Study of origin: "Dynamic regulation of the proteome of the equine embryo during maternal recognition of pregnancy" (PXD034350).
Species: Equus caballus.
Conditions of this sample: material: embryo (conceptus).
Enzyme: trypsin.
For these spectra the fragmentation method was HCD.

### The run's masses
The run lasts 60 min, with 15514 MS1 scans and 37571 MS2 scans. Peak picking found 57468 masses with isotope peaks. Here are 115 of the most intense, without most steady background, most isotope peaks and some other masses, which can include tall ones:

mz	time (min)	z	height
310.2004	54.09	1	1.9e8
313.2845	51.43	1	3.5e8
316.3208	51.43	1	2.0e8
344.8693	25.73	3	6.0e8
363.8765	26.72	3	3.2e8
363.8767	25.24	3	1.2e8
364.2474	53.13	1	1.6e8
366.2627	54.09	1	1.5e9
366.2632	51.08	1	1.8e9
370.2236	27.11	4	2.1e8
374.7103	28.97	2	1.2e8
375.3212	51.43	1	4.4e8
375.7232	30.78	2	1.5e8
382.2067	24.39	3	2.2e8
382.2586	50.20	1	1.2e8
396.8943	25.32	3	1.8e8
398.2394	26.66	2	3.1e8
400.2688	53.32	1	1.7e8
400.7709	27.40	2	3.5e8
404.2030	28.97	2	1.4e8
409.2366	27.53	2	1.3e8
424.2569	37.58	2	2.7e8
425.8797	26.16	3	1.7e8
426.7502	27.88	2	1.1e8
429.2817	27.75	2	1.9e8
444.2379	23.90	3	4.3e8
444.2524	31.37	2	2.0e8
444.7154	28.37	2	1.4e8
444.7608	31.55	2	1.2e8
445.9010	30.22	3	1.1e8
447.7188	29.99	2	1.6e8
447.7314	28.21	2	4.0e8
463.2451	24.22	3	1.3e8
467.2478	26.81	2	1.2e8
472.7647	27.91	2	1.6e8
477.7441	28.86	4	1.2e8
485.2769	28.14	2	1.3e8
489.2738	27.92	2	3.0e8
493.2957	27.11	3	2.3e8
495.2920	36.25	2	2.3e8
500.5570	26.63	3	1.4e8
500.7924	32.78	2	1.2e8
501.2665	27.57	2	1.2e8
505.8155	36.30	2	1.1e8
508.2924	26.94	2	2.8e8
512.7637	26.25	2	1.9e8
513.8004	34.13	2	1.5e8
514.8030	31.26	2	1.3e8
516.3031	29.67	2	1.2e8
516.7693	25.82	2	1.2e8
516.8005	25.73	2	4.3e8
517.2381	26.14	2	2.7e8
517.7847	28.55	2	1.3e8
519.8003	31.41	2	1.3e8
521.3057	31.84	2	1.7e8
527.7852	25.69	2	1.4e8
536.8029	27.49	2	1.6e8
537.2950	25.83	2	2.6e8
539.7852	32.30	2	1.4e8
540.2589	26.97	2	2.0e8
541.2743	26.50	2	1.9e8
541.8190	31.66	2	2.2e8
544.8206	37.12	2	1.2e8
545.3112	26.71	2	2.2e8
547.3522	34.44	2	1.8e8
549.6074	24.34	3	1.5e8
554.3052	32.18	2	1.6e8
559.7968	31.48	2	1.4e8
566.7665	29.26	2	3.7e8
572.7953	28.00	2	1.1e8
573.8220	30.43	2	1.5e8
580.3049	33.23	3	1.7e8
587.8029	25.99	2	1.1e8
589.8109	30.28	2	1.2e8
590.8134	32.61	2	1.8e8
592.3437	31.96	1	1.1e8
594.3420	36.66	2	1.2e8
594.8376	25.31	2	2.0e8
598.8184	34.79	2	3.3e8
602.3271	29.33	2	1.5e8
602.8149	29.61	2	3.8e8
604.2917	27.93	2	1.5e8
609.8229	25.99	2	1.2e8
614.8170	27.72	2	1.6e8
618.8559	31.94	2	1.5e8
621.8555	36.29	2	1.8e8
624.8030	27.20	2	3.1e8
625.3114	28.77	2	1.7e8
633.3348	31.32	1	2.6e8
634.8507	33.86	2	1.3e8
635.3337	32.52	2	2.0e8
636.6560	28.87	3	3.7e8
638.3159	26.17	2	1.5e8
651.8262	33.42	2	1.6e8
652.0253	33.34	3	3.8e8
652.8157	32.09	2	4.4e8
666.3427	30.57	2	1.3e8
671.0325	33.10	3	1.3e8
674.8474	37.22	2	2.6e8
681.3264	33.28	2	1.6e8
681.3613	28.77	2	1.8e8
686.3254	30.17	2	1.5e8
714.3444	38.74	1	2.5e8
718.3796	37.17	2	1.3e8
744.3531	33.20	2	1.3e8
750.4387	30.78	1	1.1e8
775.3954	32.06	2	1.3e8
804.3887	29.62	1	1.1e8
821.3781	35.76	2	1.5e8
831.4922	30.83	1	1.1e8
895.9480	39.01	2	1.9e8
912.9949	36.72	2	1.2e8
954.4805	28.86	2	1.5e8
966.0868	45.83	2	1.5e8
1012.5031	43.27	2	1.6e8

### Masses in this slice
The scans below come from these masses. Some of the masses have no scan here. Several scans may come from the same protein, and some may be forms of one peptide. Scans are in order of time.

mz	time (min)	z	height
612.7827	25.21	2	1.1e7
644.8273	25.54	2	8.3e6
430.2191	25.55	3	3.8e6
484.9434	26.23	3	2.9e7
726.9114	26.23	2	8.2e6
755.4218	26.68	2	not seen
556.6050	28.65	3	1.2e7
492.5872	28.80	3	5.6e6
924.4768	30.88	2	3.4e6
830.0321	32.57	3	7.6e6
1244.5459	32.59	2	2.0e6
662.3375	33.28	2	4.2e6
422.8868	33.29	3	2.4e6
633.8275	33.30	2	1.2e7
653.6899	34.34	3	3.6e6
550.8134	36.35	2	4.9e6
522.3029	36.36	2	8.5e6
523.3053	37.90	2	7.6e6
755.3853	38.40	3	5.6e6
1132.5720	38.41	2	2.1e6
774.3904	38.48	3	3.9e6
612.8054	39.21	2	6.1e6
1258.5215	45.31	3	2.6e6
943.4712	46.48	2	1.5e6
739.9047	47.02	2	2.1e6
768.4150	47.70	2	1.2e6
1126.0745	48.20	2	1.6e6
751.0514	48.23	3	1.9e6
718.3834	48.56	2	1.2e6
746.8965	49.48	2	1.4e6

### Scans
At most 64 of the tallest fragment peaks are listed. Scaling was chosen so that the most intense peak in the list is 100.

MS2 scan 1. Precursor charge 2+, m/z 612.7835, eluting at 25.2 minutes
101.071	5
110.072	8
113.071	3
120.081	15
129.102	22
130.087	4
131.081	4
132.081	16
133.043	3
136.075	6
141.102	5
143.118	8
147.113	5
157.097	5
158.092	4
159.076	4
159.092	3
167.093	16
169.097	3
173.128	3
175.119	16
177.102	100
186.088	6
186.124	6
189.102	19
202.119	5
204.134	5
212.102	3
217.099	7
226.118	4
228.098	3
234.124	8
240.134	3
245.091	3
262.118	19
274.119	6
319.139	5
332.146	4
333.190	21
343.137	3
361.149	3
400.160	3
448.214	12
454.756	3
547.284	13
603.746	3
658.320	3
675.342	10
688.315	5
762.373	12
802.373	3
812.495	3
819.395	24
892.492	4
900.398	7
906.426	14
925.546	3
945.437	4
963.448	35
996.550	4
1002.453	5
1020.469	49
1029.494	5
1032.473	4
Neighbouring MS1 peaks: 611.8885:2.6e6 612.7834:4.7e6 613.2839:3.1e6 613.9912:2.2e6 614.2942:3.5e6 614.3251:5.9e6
Top hit: unknown

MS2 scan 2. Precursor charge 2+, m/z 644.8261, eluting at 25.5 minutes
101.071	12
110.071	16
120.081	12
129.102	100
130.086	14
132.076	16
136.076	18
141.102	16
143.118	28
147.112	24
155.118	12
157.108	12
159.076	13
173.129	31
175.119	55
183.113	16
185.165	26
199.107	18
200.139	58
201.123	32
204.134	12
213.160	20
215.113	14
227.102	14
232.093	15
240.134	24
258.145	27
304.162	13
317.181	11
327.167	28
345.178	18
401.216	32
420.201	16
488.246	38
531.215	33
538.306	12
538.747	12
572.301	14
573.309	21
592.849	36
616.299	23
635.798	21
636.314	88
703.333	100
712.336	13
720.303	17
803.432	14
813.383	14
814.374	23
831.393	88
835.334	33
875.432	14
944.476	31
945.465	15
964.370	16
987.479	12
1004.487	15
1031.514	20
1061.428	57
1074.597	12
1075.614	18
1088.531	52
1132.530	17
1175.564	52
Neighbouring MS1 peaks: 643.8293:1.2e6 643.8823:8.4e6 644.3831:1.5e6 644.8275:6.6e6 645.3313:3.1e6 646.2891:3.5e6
Top hit: ISGSLQSQSPER (0.99)
From: Signal recognition particle subunit SRP72 (SRP72, A0A5F5Q168)
Assigned peaks:
y6: 703.333
precursor-NH3^2: 636.314
y7: 831.393
y1: 175.119
y11: 1175.564
y10: 1088.531
y4: 488.246
y3: 401.216
b2: 201.123
y8: 944.476
a2: 173.129
b4-H2O: 327.167
b3: 258.145
b3-H2O: 240.134
y7-NH3: 814.374
y5: 616.299
y9: 1031.514
PE-CO internal: 199.107
b4: 345.178
b2-H2O: 183.113
SGS internal: 232.093
PE internal: 227.102
y7-H2O: 813.383
y2: 304.162
imm Q: 101.071
y1-H2O: 157.108
a4: 317.181

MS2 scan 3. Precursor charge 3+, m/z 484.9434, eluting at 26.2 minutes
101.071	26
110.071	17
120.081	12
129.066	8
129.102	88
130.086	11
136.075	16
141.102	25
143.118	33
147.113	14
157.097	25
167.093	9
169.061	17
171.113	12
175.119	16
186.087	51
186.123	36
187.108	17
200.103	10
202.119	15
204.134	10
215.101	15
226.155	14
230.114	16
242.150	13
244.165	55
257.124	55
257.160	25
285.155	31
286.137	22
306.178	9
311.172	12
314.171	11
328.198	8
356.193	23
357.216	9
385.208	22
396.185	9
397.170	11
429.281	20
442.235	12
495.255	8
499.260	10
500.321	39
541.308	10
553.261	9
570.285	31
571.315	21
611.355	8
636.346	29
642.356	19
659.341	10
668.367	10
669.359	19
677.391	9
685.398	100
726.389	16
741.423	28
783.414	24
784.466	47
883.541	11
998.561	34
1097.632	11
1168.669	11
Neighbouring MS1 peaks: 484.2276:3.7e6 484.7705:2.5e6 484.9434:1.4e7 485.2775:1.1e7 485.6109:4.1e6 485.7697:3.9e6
Top hit: VGQAVDVVGQAGKPK (0.99)
From: 26S proteasome non-ATPase regulatory subunit 2 (PSMD2, F6UQI3)
Assigned peaks:
y7: 685.398
a2: 129.102
GQA internal: 257.124
y2: 244.165
GQ internal: 186.087
y8: 784.466
y5: 500.321
GK internal: 186.123
y10: 998.561
AV-CO internal: 143.118
b3: 285.155
b6: 570.285
imm Q: 101.071
a3: 257.160
b2: 157.097
b4: 356.193
AVDV internal: 385.208
y4: 429.281
b7: 669.359
VD-CO internal: 187.108
VD internal: 215.101
y2-H2O: 226.155
y1: 147.113
y5-NH3^2: 242.150
AV internal: 171.113
y9: 883.541
y1-NH3: 130.086
y11: 1097.632
y12: 1168.669
VDV internal: 314.171
QA internal: 200.103
y7-NH3: 668.367
b6-NH3: 553.261
y6-NH3^2: 306.178
AG internal: 129.066
a4: 328.198
y6-NH3: 611.355

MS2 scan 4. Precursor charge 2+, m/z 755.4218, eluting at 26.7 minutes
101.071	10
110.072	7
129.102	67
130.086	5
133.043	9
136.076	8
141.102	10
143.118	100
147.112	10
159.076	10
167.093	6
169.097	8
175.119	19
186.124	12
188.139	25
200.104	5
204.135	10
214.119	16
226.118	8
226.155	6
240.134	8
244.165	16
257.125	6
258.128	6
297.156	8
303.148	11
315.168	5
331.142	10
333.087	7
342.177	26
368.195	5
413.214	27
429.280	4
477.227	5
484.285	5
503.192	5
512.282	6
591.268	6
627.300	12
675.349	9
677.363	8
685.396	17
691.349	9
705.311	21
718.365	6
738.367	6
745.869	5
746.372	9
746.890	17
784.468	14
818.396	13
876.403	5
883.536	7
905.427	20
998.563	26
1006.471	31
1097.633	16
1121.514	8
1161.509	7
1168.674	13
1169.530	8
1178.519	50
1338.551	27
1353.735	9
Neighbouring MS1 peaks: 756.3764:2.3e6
Relative to scan 3, the neutral mass is about 57.02 Da heavier. Recurring here: scan 3's y2, y4, y7, y8, y9, y10, y11 and y12. Moved by the same mass: that scan's b2 to 214.119, b3 to 342.177, b4 to 413.214.
Top hit: [Carbamidomethyl]-VGQAVDVVGQAGKPK (0.85); none of these (0.15)
From: 26S proteasome non-ATPase regulatory subunit 2 (PSMD2, F6UQI3)
Assigned peaks:
a1: 129.102
b4: 413.214
y10: 998.563
b3: 342.177
y7: 685.396
y2: 244.165
b2: 214.119
y11: 1097.633
y8: 784.468
y12: 1168.674
a2: 186.124
imm Q: 101.071
y1: 147.112
y14: 1353.735
y9: 883.536
GQA internal: 257.125
y2-H2O: 226.155
b5: 512.282
a5: 484.285
y1-NH3: 130.086
y4: 429.280

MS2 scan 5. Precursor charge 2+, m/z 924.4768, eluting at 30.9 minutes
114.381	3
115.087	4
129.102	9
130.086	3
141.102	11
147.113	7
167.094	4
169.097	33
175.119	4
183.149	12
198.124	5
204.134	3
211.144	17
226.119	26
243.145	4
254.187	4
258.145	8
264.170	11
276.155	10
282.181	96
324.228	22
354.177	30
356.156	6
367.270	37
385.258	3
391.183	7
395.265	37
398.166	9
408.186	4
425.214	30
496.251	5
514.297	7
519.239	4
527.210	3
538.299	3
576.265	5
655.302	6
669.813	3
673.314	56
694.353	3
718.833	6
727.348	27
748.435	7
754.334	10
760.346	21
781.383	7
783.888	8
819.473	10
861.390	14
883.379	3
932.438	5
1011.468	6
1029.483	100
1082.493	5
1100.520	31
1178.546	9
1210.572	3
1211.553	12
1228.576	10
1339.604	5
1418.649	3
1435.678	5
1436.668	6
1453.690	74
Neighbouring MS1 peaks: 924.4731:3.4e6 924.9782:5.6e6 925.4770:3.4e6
Top hit: APLLPQQAPATSPGGADEK (0.99)
From: 26S proteasome non-ATPase regulatory subunit 2 (PSMD2, F6UQI3)
Assigned peaks:
y11: 1029.483
b3: 282.181
y15: 1453.690
y7: 673.314
b4: 395.265
a4: 367.270
b2: 169.097
y12: 1100.520
PQQA internal: 425.214
PQQ internal: 354.177
y15^2: 727.348
PQ internal: 226.119
PLL internal: 324.228
y8: 760.346
PL internal: 211.144
y9: 861.390
y13-NH3: 1211.553
PL-CO internal: 183.149
a2: 141.102
b3-H2O: 264.170
y13: 1228.576
b8: 819.473
y2: 276.155
y1-H2O: 129.102
PGGAD internal: 398.166
y2-H2O: 258.145
y16^2: 783.888
y1: 147.113
b7: 748.435
y3: 391.183
y15-NH3^2: 718.833
y11-H2O: 1011.468
y7-H2O: 655.302
y15-NH3: 1436.668
y6: 576.265
y14-NH3: 1339.604
PQ-CO internal: 198.124
y15-H2O: 1435.678
y10: 932.438
y5: 519.239
a3: 254.187
y14-H2O^2: 669.813
y13-H2O: 1210.572
PGGADE internal: 527.210
y1-NH3: 130.086

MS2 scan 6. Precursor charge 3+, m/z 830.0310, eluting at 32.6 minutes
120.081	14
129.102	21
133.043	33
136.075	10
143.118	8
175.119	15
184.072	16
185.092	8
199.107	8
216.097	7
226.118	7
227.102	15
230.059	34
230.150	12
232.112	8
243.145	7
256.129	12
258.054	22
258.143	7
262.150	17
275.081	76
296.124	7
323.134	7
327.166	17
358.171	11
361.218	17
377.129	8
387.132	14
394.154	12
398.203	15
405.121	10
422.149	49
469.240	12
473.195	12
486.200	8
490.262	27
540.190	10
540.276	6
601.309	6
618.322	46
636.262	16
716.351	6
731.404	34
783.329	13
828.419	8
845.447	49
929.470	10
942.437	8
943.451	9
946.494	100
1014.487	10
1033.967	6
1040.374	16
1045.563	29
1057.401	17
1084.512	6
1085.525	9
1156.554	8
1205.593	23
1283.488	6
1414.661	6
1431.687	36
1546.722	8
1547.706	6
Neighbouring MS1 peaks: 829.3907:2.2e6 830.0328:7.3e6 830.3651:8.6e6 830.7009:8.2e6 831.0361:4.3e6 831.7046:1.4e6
Top hit: C[Carbamidomethyl]NFYDNKDPEC[Carbamidomethyl]VTNLQEVSR (0.99)
From: Carboxypeptidase (CTSA, F6QJ78)
Assigned peaks:
y8: 946.494
b2: 275.081
b3: 422.149
y7: 845.447
y5: 618.322
y12: 1431.687
y6: 731.404
a1: 133.043
y9: 1045.563
y4: 490.262
y10: 1205.593
b2-NH3: 258.054
b8: 1057.401
y3: 361.218
y2: 262.150
b8-NH3: 1040.374
y1: 175.119
PE internal: 227.102
PEC[Carbamidomethyl] internal: 387.132
imm F: 120.081
a3: 394.154
DNKD internal: 473.195
DNK internal: 358.171
b3-NH3: 405.121
imm Y: 136.075
y8-NH3: 929.470
PE-CO internal: 199.107
y13: 1546.722
PEC[Carbamidomethyl]V internal: 486.200
y7-NH3: 828.419
NK internal: 243.145
TN internal: 216.097
y17^2: 1033.967
y12^2: 716.351
y12-NH3: 1414.661
b10: 1283.488

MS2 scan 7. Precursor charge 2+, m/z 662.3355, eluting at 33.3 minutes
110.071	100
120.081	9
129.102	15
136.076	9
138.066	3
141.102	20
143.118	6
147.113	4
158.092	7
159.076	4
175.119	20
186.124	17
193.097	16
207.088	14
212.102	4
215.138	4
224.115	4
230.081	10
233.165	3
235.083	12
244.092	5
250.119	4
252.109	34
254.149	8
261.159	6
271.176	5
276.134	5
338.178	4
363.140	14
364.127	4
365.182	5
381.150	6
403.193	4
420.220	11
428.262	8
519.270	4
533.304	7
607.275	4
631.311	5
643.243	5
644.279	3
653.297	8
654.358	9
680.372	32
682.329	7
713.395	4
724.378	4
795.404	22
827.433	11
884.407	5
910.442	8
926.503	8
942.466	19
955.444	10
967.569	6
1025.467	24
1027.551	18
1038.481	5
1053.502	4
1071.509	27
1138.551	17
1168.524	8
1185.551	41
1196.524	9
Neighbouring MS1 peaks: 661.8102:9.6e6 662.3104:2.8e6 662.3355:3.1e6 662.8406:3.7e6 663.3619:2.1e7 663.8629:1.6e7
Top hit: [Carbamidomethyl]-KLDDLYGTWR (0.50); K[Carbamidomethyl]LDDLYGTWR (0.40)
The doubt is over which residue is modified.
From: Large ribosomal subunit protein uL4 (RPL4, F6VX41)
Assigned peaks, taking the likeliest candidate:
y8: 1025.467
y1: 175.119
y9: 1138.551
b1: 186.124
imm Y: 136.076
y7: 910.442
y1-NH3: 158.092
y5: 682.329
y4: 519.270

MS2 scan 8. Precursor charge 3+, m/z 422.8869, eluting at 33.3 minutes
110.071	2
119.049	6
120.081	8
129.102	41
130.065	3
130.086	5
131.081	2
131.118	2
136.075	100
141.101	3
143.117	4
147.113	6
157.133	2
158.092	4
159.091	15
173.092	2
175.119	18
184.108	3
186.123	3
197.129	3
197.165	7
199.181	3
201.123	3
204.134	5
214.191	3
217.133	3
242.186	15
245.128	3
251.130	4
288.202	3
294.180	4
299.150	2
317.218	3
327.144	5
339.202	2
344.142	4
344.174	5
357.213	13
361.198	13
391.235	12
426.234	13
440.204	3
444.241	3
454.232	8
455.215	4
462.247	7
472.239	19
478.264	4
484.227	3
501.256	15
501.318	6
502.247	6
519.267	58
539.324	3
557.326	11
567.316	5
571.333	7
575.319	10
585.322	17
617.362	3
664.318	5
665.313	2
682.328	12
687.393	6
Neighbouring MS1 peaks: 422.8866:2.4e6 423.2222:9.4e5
Top hit: KLDDLYGTWR (0.99)
From: Large ribosomal subunit protein uL4 (RPL4, F6VX41)
Assigned peaks:
imm Y: 136.075
y4: 519.267
b4: 472.239
y1: 175.119
b5: 585.322
b2: 242.186
imm W: 159.091
y4-H2O: 501.256
b3: 357.213
y2: 361.198
y5: 682.328
a5: 557.326
b4-H2O: 454.232
y3: 462.247
y5-H2O: 664.318
b5-H2O: 567.316
y2-NH3: 344.174
y1-NH3: 158.092
b4-NH3: 455.215
LDD internal: 344.142
y4-H2O^2: 251.130
a4: 444.241
a2: 214.191
b3-H2O: 339.202

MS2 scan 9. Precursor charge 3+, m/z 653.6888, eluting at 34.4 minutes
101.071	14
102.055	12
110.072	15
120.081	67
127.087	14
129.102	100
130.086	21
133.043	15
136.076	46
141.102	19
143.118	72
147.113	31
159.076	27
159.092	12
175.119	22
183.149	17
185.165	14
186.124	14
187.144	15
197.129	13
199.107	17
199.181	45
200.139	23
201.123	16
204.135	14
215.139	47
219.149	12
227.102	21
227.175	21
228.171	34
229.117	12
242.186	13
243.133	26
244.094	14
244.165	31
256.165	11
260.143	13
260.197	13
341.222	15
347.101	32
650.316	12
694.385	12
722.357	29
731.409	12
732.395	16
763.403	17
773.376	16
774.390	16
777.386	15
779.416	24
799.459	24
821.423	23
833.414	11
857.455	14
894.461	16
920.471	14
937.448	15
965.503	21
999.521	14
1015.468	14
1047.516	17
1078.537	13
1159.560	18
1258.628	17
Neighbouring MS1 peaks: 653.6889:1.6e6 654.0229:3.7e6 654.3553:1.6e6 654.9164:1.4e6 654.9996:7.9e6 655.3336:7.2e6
Top hit: GHRIEEVPELPLVVEDK (0.60); none of these (0.40)
From: Large ribosomal subunit protein uL4 (RPL4, F6VX41), if the peptide is right
Assigned peaks:
y1-H2O: 129.102
y1: 147.113
b6: 722.357
y7: 799.459
b7: 821.423
y1-NH3: 130.086
b9: 1047.516
imm H: 110.072
imm E: 102.055

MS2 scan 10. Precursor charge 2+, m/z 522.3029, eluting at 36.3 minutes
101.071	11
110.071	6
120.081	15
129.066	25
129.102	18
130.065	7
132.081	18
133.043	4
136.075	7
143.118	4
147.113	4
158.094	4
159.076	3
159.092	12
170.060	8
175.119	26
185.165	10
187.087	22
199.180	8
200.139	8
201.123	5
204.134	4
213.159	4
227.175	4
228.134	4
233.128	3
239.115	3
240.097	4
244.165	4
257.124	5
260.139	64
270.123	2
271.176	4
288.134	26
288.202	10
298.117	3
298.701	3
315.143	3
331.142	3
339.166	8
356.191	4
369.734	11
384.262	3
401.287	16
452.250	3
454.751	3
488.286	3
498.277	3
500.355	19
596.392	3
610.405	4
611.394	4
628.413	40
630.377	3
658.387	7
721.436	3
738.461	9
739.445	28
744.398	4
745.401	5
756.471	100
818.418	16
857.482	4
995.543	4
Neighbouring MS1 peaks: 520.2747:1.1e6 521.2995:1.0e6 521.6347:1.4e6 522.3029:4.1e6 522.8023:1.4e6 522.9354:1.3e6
Top hit: TWQQVLLR (0.99)
From: Carboxypeptidase (CTSA, F6QJ78)
Assigned peaks:
y6: 756.471
a2: 260.139
y5: 628.413
y6-NH3: 739.445
y1: 175.119
b2: 288.134
y4: 500.355
y3: 401.287
imm W: 159.092
imm Q: 101.071
y2: 288.202
VL-CO internal: 185.165
LL-CO internal: 199.180
QV-CO internal: 200.139
QQ internal: 257.124
QQV internal: 356.191
y2-NH3: 271.176
QV internal: 228.134
VL internal: 213.159
LL internal: 227.175
y1-NH3: 158.094
y3-NH3: 384.262
WQ internal: 315.143
b2-H2O: 270.123

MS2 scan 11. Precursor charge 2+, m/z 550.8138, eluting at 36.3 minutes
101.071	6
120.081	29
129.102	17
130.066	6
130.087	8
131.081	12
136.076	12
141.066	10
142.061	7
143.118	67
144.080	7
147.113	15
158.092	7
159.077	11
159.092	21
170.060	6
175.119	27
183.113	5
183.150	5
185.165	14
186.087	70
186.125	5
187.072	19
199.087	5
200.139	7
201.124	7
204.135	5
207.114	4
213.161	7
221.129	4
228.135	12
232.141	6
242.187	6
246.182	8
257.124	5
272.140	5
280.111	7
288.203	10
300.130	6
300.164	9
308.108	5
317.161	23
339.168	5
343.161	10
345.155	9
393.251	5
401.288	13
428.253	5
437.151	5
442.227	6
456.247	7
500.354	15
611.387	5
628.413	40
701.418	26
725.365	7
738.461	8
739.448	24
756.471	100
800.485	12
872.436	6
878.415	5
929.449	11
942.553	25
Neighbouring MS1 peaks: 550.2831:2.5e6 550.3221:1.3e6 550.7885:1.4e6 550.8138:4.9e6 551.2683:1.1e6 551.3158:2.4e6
Relative to scan 10, the neutral mass is about 57.02 Da heavier. The peaks in common include scan 10's y1, y2, y3, y4, y5 and y6. Moved by the same mass: that scan's b2 to 345.155.
Top hit: [Carbamidomethyl]-TWQQVLLR (0.80); none of these (0.20)
From: Carboxypeptidase (CTSA, F6QJ78), if the peptide is right
Assigned peaks:
y6: 756.471
y5: 628.413
y1: 175.119
y7: 942.553
y6-NH3: 739.448
a2: 317.161
imm W: 159.092
y4: 500.354
y3: 401.288
a1: 131.081
b1: 159.077
y2: 288.203
b2: 345.155
y1-NH3: 158.092
imm Q: 101.071
y5-NH3: 611.387

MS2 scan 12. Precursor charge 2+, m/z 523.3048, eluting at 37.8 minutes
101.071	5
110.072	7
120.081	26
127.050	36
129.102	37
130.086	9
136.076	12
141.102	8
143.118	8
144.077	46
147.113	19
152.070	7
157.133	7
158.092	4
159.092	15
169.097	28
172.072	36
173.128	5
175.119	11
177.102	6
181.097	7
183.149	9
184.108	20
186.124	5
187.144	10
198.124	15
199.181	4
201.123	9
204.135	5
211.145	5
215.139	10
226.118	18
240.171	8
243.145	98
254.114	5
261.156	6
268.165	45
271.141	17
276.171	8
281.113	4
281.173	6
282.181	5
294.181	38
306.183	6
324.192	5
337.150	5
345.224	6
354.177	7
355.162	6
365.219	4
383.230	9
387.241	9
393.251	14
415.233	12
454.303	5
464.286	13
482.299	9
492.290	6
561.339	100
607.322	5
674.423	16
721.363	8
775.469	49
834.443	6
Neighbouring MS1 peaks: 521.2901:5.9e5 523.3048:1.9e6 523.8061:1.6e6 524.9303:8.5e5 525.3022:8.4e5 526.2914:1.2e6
Top hit: [Carbamidomethyl]-NVTLPAVFK (0.85); none of these (0.15)
From: Large ribosomal subunit protein uL4 (RPL4, F6VX41)
Assigned peaks:
y5: 561.339
a2: 243.145
y7: 775.469
a1: 144.077
PAV internal: 268.165
y2: 294.181
y1-H2O: 129.102
b1: 172.072
PA internal: 169.097
imm F: 120.081
y1: 147.113
b2: 271.141
y6: 674.423
y3: 393.251
y4: 464.286
PAVF internal: 415.233
TL internal: 215.139
TL-CO internal: 187.144
TLPA internal: 383.230
y1-NH3: 130.086
LP-CO internal: 183.149
VT internal: 201.123
PA-CO internal: 141.102
y2-H2O: 276.171
b3-H2O: 354.177
y5^2: 281.173
b3-NH3: 355.162
b2-NH3: 254.114
LPA internal: 282.181
LP internal: 211.145
VT-CO internal: 173.128

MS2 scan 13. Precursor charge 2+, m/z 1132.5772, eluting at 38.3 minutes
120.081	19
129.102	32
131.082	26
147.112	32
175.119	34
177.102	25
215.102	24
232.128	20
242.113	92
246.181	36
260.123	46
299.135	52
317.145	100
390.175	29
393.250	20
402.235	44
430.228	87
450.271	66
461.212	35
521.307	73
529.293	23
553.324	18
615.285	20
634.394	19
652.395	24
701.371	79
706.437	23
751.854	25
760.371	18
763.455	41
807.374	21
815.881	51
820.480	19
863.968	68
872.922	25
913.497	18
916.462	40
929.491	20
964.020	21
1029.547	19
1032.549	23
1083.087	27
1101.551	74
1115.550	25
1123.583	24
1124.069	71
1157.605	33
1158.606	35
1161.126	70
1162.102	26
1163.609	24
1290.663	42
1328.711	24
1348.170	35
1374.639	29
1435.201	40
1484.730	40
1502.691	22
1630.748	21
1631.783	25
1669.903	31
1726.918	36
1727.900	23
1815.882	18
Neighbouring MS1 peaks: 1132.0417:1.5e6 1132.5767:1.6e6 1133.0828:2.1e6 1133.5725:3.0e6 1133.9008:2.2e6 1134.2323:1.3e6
Top hit: RPWLVNYGDSGEQQIAGFVK (0.99)
From: Carboxypeptidase (CTSA, F6QJ78)
Assigned peaks:
b9: 1101.551
y5: 521.307
precursor-NH3^2: 1124.069
y4: 450.271
b14^2: 815.881
y2: 246.181
y1: 147.112
y1-H2O: 129.102
b12: 1374.639
b13^2: 751.854
precursor-H2O^2: 1123.583
b5: 652.395
y11: 1163.609
b13: 1502.691
b14: 1630.748
b14-NH3^2: 807.374
y3: 393.250
b7: 929.491
imm F: 120.081
y6: 634.394
b4: 553.324

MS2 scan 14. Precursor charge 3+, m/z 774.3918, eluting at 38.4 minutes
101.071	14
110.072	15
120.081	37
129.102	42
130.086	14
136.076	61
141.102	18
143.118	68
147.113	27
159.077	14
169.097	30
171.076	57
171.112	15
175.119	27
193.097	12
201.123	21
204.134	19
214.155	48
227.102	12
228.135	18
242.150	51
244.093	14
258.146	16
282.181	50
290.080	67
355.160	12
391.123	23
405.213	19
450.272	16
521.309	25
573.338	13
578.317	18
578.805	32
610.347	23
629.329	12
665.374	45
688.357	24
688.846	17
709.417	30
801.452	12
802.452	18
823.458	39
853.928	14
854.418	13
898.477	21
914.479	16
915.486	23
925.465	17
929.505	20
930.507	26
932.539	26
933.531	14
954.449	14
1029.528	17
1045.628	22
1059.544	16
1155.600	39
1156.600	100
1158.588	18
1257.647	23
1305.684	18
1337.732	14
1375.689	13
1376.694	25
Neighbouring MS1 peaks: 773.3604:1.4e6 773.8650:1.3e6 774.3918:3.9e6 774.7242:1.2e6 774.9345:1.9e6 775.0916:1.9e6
Top hit: [Carbamidomethyl]-RPWLVNYGDSGEQQIAGFVK (0.30); none of these (0.70)
From: Carboxypeptidase (CTSA, F6QJ78), if the peptide is right
Assigned peaks:
imm Y: 136.076
y1-H2O: 129.102
b6: 823.458
imm F: 120.081
b5: 709.417
y1: 147.113
y5: 521.309
b4: 610.347
y10-NH3: 1059.544
y4: 450.272
y1-NH3: 130.086
imm Q: 101.071

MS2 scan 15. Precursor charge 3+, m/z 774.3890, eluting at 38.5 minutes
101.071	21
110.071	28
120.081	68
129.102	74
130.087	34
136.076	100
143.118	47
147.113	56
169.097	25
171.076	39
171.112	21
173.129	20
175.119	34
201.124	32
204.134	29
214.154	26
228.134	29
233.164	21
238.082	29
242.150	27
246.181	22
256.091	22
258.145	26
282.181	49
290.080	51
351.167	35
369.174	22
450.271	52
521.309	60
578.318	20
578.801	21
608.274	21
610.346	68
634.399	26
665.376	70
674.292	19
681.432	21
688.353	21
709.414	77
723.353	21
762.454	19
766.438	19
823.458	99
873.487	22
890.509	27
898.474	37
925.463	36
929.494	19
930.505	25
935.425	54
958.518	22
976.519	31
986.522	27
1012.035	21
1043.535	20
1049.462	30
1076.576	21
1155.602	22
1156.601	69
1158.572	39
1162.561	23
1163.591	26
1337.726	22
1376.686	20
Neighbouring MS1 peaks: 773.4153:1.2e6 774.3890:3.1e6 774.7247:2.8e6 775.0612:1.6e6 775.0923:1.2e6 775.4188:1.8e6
Relative to scan 13, the neutral mass is about 57.01 Da heavier. Recurring here: that scan's y1, y2, y4, y5 and y6. Shifted by that mass: that scan's b5 to 709.414, b9 to 1158.572.
Top hit: [Carbamidomethyl]-RPWLVNYGDSGEQQIAGFVK (0.65); none of these (0.35)
From: Carboxypeptidase (CTSA, F6QJ78), if the peptide is right
Assigned peaks:
imm Y: 136.076
b6: 823.458
b5: 709.414
y1-H2O: 129.102
b4: 610.346
imm F: 120.081
y5: 521.309
y1: 147.113
y4: 450.271
b9: 1158.572
y1-NH3: 130.087
b7: 986.522
IAG internal: 242.150
y8: 890.509
y6: 634.399
y8-NH3: 873.487
y2: 246.181
y10: 1076.576
imm Q: 101.071
b8: 1043.535
y7: 762.454

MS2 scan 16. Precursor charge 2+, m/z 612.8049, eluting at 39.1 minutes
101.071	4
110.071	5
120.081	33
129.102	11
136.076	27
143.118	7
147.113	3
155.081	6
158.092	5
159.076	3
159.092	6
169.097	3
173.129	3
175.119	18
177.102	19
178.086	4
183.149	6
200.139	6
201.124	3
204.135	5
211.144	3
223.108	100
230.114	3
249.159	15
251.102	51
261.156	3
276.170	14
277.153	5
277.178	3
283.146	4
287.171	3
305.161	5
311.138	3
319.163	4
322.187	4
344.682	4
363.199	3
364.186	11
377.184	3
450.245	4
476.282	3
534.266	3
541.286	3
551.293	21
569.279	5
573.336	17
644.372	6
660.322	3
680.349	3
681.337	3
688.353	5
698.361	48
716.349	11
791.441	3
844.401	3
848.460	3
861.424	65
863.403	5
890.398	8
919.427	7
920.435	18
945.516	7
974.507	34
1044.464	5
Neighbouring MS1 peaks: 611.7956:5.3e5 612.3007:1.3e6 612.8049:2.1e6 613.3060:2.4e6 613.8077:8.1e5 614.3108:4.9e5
Top hit: SYLYFTQFR (0.99)
From: Myeloid derived growth factor (DPP9, A0A5F5Q248)
Assigned peaks:
a2: 223.108
y6: 861.424
b2: 251.102
y5: 698.361
y7: 974.507
imm F: 120.081
imm Y: 136.076
y4: 551.293
y1: 175.119
YL-CO internal: 249.159
b3: 364.186
y1-NH3: 158.092
y2-NH3: 305.161
YL internal: 277.153
y2: 322.187
imm Q: 101.071
YF-CO internal: 283.146
y3: 450.245
y6-NH3: 844.401
FTQ internal: 377.184
YF internal: 311.138
y5-NH3: 681.337
y5-H2O: 680.349
TQ internal: 230.114
y4-NH3: 534.266

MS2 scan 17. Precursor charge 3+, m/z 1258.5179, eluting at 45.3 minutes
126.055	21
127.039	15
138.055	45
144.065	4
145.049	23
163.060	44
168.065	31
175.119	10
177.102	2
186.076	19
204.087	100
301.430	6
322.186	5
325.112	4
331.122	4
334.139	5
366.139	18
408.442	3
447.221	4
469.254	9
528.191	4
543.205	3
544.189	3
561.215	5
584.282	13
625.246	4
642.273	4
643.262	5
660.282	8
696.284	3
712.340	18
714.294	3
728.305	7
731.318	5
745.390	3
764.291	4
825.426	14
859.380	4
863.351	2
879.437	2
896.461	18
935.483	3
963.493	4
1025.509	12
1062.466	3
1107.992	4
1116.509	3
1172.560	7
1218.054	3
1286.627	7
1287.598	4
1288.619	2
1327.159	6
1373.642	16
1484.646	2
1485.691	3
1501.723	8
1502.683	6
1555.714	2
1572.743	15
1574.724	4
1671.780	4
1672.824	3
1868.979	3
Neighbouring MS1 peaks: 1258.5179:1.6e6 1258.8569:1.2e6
Top hit: TN[Glycan:HexNAc2Hex7]DTEVAQSNFEALQDFFR as its M+1 isotope (0.90)
From: Carboxypeptidase (CTSA, F6QJ78)
Assigned peaks:
oxonium HexNAc: 204.087
oxonium HexNAc fragment: 138.055
oxonium HexNAc-2H2O: 168.065
oxonium HexNAc-H2O: 186.076
oxonium HexHexNAc: 366.139
y5: 712.340
y7: 896.461
y11: 1373.642
y13: 1572.743
y6: 825.426
y4: 584.282
y8: 1025.509
y1: 175.119
y3: 469.254
b6: 660.282
y10: 1286.627
y9: 1172.560
b14-H2O: 1502.683
y2: 322.186
b6-NH3: 643.262
b7: 731.318
b5: 561.215
oxonium Hex2HexNAc: 528.191
b3: 331.122
b8: 859.380
oxonium HexNAc fragment: 144.065
b6-H2O: 642.273
b7-NH3: 714.294
b5-NH3: 544.189
Y1^2: 1218.054
Y0^2: 1116.509
b5-H2O: 543.205
y7-NH3: 879.437
y13-NH3: 1555.714

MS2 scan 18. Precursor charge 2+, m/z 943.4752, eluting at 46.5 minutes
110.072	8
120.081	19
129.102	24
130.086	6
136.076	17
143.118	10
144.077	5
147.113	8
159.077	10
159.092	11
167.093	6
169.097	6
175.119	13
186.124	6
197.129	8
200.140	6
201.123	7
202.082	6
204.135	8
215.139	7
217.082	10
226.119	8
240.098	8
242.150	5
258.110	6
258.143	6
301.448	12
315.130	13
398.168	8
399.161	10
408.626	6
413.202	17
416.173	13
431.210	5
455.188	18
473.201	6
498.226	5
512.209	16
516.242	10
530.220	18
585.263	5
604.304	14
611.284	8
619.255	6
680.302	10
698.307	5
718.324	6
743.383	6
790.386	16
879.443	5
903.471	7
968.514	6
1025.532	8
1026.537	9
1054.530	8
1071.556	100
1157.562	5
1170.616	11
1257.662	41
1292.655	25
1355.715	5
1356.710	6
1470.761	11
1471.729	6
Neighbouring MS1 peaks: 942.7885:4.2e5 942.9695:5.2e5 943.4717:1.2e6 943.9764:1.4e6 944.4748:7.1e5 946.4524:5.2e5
Top hit: [Acetyl]-ASGGTGGVSVPALWSEVNR (0.99)
From: Signal recognition particle subunit SRP72 (SRP72, A0A5F5Q168)
Assigned peaks:
y9: 1071.556
y11: 1257.662
b6-H2O: 455.188
b7: 530.220
y6: 790.386
b7-H2O: 512.209
y5: 604.304
b4: 315.130
b5: 416.173
y1: 175.119
y10: 1170.616
imm W: 159.092
y14: 1470.761
GT internal: 159.077
SE internal: 217.082
LWSE internal: 516.242
b8-H2O: 611.284
VP internal: 197.129
y9-NH3: 1054.530
b5-H2O: 398.168
b3-H2O: 240.098
y7: 903.471
b6: 473.201
PA internal: 169.097
y12: 1356.710
b3: 258.110
SGG internal: 202.082
b9-H2O: 698.307

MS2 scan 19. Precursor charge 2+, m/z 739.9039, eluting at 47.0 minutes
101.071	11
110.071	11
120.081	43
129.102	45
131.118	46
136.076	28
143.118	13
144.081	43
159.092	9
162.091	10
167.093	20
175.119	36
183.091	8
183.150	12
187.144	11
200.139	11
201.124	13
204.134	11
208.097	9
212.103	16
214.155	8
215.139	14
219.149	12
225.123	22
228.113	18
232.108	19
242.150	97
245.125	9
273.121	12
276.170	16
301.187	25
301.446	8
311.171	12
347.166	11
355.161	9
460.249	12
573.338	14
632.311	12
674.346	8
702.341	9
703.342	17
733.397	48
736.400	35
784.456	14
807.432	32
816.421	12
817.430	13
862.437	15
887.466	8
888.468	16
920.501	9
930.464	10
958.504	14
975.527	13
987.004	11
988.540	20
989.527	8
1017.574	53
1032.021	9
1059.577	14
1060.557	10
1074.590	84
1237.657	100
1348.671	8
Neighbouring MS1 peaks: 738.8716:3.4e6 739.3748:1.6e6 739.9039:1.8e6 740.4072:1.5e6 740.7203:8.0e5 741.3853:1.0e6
Top hit: LQYGPLAYILGDR (0.99)
From: NADH dehydrogenase [ubiquinone] 1 alpha subcomplex subunit 10, mitochondrial (NDUFA10, A0A9L0SF30)
Assigned peaks:
y11: 1237.657
b2: 242.150
y10: 1074.590
y9: 1017.574
y1: 175.119
y6: 736.400
y7: 807.432
imm Y: 136.076
b2-NH3: 225.123
b8-H2O: 888.468
y5: 573.338
y2-NH3: 273.121
y4: 460.249
imm Q: 101.071
y3: 347.166
y12-H2O^2: 674.346
a2: 214.155
y12-NH3: 1348.671

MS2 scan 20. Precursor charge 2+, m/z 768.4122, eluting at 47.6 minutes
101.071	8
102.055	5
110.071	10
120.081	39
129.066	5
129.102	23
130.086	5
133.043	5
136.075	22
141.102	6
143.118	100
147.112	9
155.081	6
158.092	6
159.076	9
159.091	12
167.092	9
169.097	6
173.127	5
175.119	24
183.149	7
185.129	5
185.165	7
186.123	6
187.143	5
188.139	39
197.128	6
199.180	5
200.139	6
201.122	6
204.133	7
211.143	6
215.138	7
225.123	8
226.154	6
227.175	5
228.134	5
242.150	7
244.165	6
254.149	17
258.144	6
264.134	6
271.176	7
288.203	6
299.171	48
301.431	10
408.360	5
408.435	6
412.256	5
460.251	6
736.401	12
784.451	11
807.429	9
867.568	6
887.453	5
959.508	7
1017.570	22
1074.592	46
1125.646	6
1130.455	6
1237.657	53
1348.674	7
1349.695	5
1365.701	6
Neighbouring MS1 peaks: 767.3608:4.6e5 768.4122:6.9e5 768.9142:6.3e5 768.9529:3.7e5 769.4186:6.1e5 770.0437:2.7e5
Against scan 19, the neutral mass is about 57.02 Da heavier. Shared peaks include that scan's y1, y4, y6, y7, y9, y10 and y11. Moved by the same mass: scan 19's b2 to 299.171.
Top hit: [Carbamidomethyl]-LQYGPLAYILGDR (0.70); none of these (0.30)
From: NADH dehydrogenase [ubiquinone] 1 alpha subcomplex subunit 10, mitochondrial (NDUFA10, A0A9L0SF30), if the peptide is right
Assigned peaks:
a1: 143.118
y11: 1237.657
b2: 299.171
y10: 1074.592
y1: 175.119
imm Y: 136.075
y9: 1017.570
y6: 736.401
y7: 807.429
imm Q: 101.071
a2: 271.176
PL-CO internal: 183.149
y1-NH3: 158.092
GP internal: 155.081
PL internal: 211.143
y4: 460.251
IL internal: 227.175
LA internal: 185.129
IL-CO internal: 199.180

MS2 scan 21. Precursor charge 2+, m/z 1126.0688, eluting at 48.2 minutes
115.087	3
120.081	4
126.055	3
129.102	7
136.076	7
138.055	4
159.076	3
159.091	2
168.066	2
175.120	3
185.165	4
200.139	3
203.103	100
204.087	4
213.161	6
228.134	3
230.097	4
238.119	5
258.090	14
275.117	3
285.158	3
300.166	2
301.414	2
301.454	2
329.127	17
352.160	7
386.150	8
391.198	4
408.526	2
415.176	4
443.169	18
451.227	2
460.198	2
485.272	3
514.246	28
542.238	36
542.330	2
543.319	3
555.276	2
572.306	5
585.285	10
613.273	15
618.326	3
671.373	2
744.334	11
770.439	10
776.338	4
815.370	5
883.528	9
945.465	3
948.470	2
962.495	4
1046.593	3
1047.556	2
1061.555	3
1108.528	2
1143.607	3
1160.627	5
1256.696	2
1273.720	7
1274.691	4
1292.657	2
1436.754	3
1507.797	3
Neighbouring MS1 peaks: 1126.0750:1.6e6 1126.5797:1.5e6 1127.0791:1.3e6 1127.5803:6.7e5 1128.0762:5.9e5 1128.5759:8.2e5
Top hit: IVVSSGLNIYNLYAPC[Carbamidomethyl]AGGVPS (0.90)
From: Carboxypeptidase (CTSA, F6QJ78)
Assigned peaks:
y2: 203.103
PC[Carbamidomethyl]AGGV internal: 542.238
PC[Carbamidomethyl]AGG internal: 443.169
APC[Carbamidomethyl] internal: 329.127
y8: 744.334
b8: 770.439
b9: 883.528
PC[Carbamidomethyl]AG internal: 386.150
b12: 1273.720
imm Y: 136.076
b2: 213.161
y9: 815.370
b11: 1160.627
a2: 185.165
NIY internal: 391.198
GLN internal: 285.158
b14: 1507.797
b13: 1436.754
b10: 1046.593
b11-NH3: 1143.607
b6: 543.319
b12-NH3: 1256.696

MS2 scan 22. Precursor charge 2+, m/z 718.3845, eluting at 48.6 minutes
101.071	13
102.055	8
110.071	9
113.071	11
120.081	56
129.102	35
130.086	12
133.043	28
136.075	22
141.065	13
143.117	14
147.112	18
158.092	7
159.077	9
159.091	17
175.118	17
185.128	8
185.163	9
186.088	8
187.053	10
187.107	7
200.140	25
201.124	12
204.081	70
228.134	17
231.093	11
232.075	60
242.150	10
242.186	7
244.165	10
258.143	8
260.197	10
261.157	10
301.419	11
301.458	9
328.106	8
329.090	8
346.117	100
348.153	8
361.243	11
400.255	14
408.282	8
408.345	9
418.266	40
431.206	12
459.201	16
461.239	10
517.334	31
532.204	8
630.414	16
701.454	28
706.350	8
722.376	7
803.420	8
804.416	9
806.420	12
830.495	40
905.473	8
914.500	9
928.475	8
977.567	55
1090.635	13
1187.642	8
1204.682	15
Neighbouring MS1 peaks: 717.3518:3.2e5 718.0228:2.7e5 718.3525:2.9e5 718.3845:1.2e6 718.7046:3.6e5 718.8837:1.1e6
Top hit: C[Carbamidomethyl]ANLFEALVGTLK (0.99)
From: Costars family protein ABRACL (A0A3Q2KWQ4)
Assigned peaks:
b3: 346.117
a2: 204.081
b2: 232.075
imm F: 120.081
y9: 977.567
y4: 418.266
y8: 830.495
y1-H2O: 129.102
y5: 517.334
y7: 701.454
a1: 133.043
NL-CO internal: 200.140
y1: 147.112
NL internal: 228.134
b4: 459.201
y6: 630.414
y11: 1204.682
y4-H2O: 400.255
GT-H2O internal: 141.065
y10: 1090.635
a4: 431.206
y1-NH3: 130.086
y3: 361.243
LF internal: 261.157
y2: 260.197
LFEA internal: 461.239
GT internal: 159.077
AL internal: 185.128
AN internal: 186.088
VGT internal: 258.143
FEA internal: 348.153
b3-NH3: 329.090
b3-H2O: 328.106
imm E: 102.055
AN-CO internal: 158.092
y2-H2O: 242.186

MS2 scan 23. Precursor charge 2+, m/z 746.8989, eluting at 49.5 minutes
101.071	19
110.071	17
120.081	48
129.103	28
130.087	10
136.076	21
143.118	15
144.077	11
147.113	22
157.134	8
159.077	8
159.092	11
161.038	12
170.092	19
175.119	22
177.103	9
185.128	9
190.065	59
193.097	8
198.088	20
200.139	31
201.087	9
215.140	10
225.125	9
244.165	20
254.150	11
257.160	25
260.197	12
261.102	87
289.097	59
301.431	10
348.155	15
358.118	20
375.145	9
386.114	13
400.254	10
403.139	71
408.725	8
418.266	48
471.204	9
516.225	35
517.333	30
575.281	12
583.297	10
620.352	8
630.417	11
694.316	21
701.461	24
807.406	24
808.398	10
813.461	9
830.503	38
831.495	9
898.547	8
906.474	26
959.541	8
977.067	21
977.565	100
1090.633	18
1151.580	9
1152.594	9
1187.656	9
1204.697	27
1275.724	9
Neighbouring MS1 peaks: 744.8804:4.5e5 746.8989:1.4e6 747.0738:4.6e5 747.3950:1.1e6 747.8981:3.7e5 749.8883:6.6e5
Top hit: [Carbamidomethyl]-C[Carbamidomethyl]ANLFEALVGTLK (0.40); none of these (0.60)
From: Costars family protein ABRACL (A0A3Q2KWQ4), if the peptide is right
Assigned peaks:
y9: 977.565
a2: 261.102
b3: 403.139
b2: 289.097
a1: 190.065
imm F: 120.081
y4: 418.266
y8: 830.503
b4: 516.225
y5: 517.333
y1-H2O: 129.103
y11: 1204.697
y7: 701.461
y1: 147.113
FEA internal: 348.155
b3-NH3: 386.114
y2: 260.197
y6: 630.417
y1-NH3: 130.087
y4-H2O: 400.254
TL internal: 215.140
y12: 1275.724
a3: 375.145
y11-NH3: 1187.656
EA internal: 201.087
AL internal: 185.128
AL-CO internal: 157.134
GT internal: 159.077

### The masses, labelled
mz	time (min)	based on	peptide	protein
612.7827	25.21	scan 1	unknown	-
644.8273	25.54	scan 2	ISGSLQSQSPER	SRP72
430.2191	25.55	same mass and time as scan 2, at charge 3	ISGSLQSQSPER	SRP72
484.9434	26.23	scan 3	VGQAVDVVGQAGKPK	PSMD2
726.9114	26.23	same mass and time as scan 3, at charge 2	VGQAVDVVGQAGKPK	PSMD2
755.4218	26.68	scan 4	[Carbamidomethyl]-VGQAVDVVGQAGKPK	PSMD2
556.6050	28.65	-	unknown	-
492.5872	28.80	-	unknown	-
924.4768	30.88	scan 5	APLLPQQAPATSPGGADEK	PSMD2
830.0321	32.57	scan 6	C[Carbamidomethyl]NFYDNKDPEC[Carbamidomethyl]VTNLQEVSR	CTSA
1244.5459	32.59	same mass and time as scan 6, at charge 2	C[Carbamidomethyl]NFYDNKDPEC[Carbamidomethyl]VTNLQEVSR	CTSA
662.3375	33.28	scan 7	[Carbamidomethyl]-KLDDLYGTWR (site uncertain)	RPL4
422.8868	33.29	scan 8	KLDDLYGTWR	RPL4
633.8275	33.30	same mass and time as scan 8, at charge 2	KLDDLYGTWR	RPL4
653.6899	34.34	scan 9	GHRIEEVPELPLVVEDK (uncertain)	RPL4, if the peptide is right
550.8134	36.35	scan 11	[Carbamidomethyl]-TWQQVLLR (uncertain)	CTSA, if the peptide is right
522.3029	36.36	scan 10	TWQQVLLR	CTSA
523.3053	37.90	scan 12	[Carbamidomethyl]-NVTLPAVFK	RPL4
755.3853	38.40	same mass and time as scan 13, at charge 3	RPWLVNYGDSGEQQIAGFVK	CTSA
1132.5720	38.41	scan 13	RPWLVNYGDSGEQQIAGFVK	CTSA
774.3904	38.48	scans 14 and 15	[Carbamidomethyl]-RPWLVNYGDSGEQQIAGFVK (uncertain)	CTSA, if the peptide is right
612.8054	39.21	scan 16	SYLYFTQFR	DPP9
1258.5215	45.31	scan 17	TN[Glycan:HexNAc2Hex7]DTEVAQSNFEALQDFFR as its M+1 isotope	CTSA
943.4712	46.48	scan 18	[Acetyl]-ASGGTGGVSVPALWSEVNR	SRP72
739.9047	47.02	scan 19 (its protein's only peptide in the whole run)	LQYGPLAYILGDR	NDUFA10 (rests on one peptide)
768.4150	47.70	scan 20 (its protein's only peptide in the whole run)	[Carbamidomethyl]-LQYGPLAYILGDR (uncertain)	NDUFA10, if the peptide is right (rests on one peptide)
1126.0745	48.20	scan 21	IVVSSGLNIYNLYAPC[Carbamidomethyl]AGGVPS	CTSA
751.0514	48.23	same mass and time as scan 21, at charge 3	IVVSSGLNIYNLYAPC[Carbamidomethyl]AGGVPS	CTSA
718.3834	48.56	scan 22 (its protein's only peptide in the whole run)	C[Carbamidomethyl]ANLFEALVGTLK	Costars family protein ABRACL (A0A3Q2KWQ4) (rests on one peptide)
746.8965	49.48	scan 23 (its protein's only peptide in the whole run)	[Carbamidomethyl]-C[Carbamidomethyl]ANLFEALVGTLK (only a guess)	Costars family protein ABRACL (A0A3Q2KWQ4), if the peptide is right (rests on one peptide)

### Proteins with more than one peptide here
- Scans 2 and 18: 2 peptides of Signal recognition particle subunit SRP72 (SRP72, A0A5F5Q168). These scans cover residues 2-20 and 326-337 of its 671 residues.
- Scans 3, 4 and 5: 2 peptides of 26S proteasome non-ATPase regulatory subunit 2 (PSMD2, F6UQI3). These scans cover residues 9-27 and 842-856 of its 904 residues.
- Scans 6, 10, 13, 17 and 21: 5 peptides of Carboxypeptidase (CTSA, F6QJ78). These scans cover residues 199-217, 301-342, 368-375 and 479-498 of its 536 residues. Scans 11, 14 and 15 may belong here too.
- Scans 7, 8 and 12: 2 peptides of Large ribosomal subunit protein uL4 (RPL4, F6VX41). These scans cover residues 21-29 and 259-268 of its 407 residues. Scan 9 may belong here too.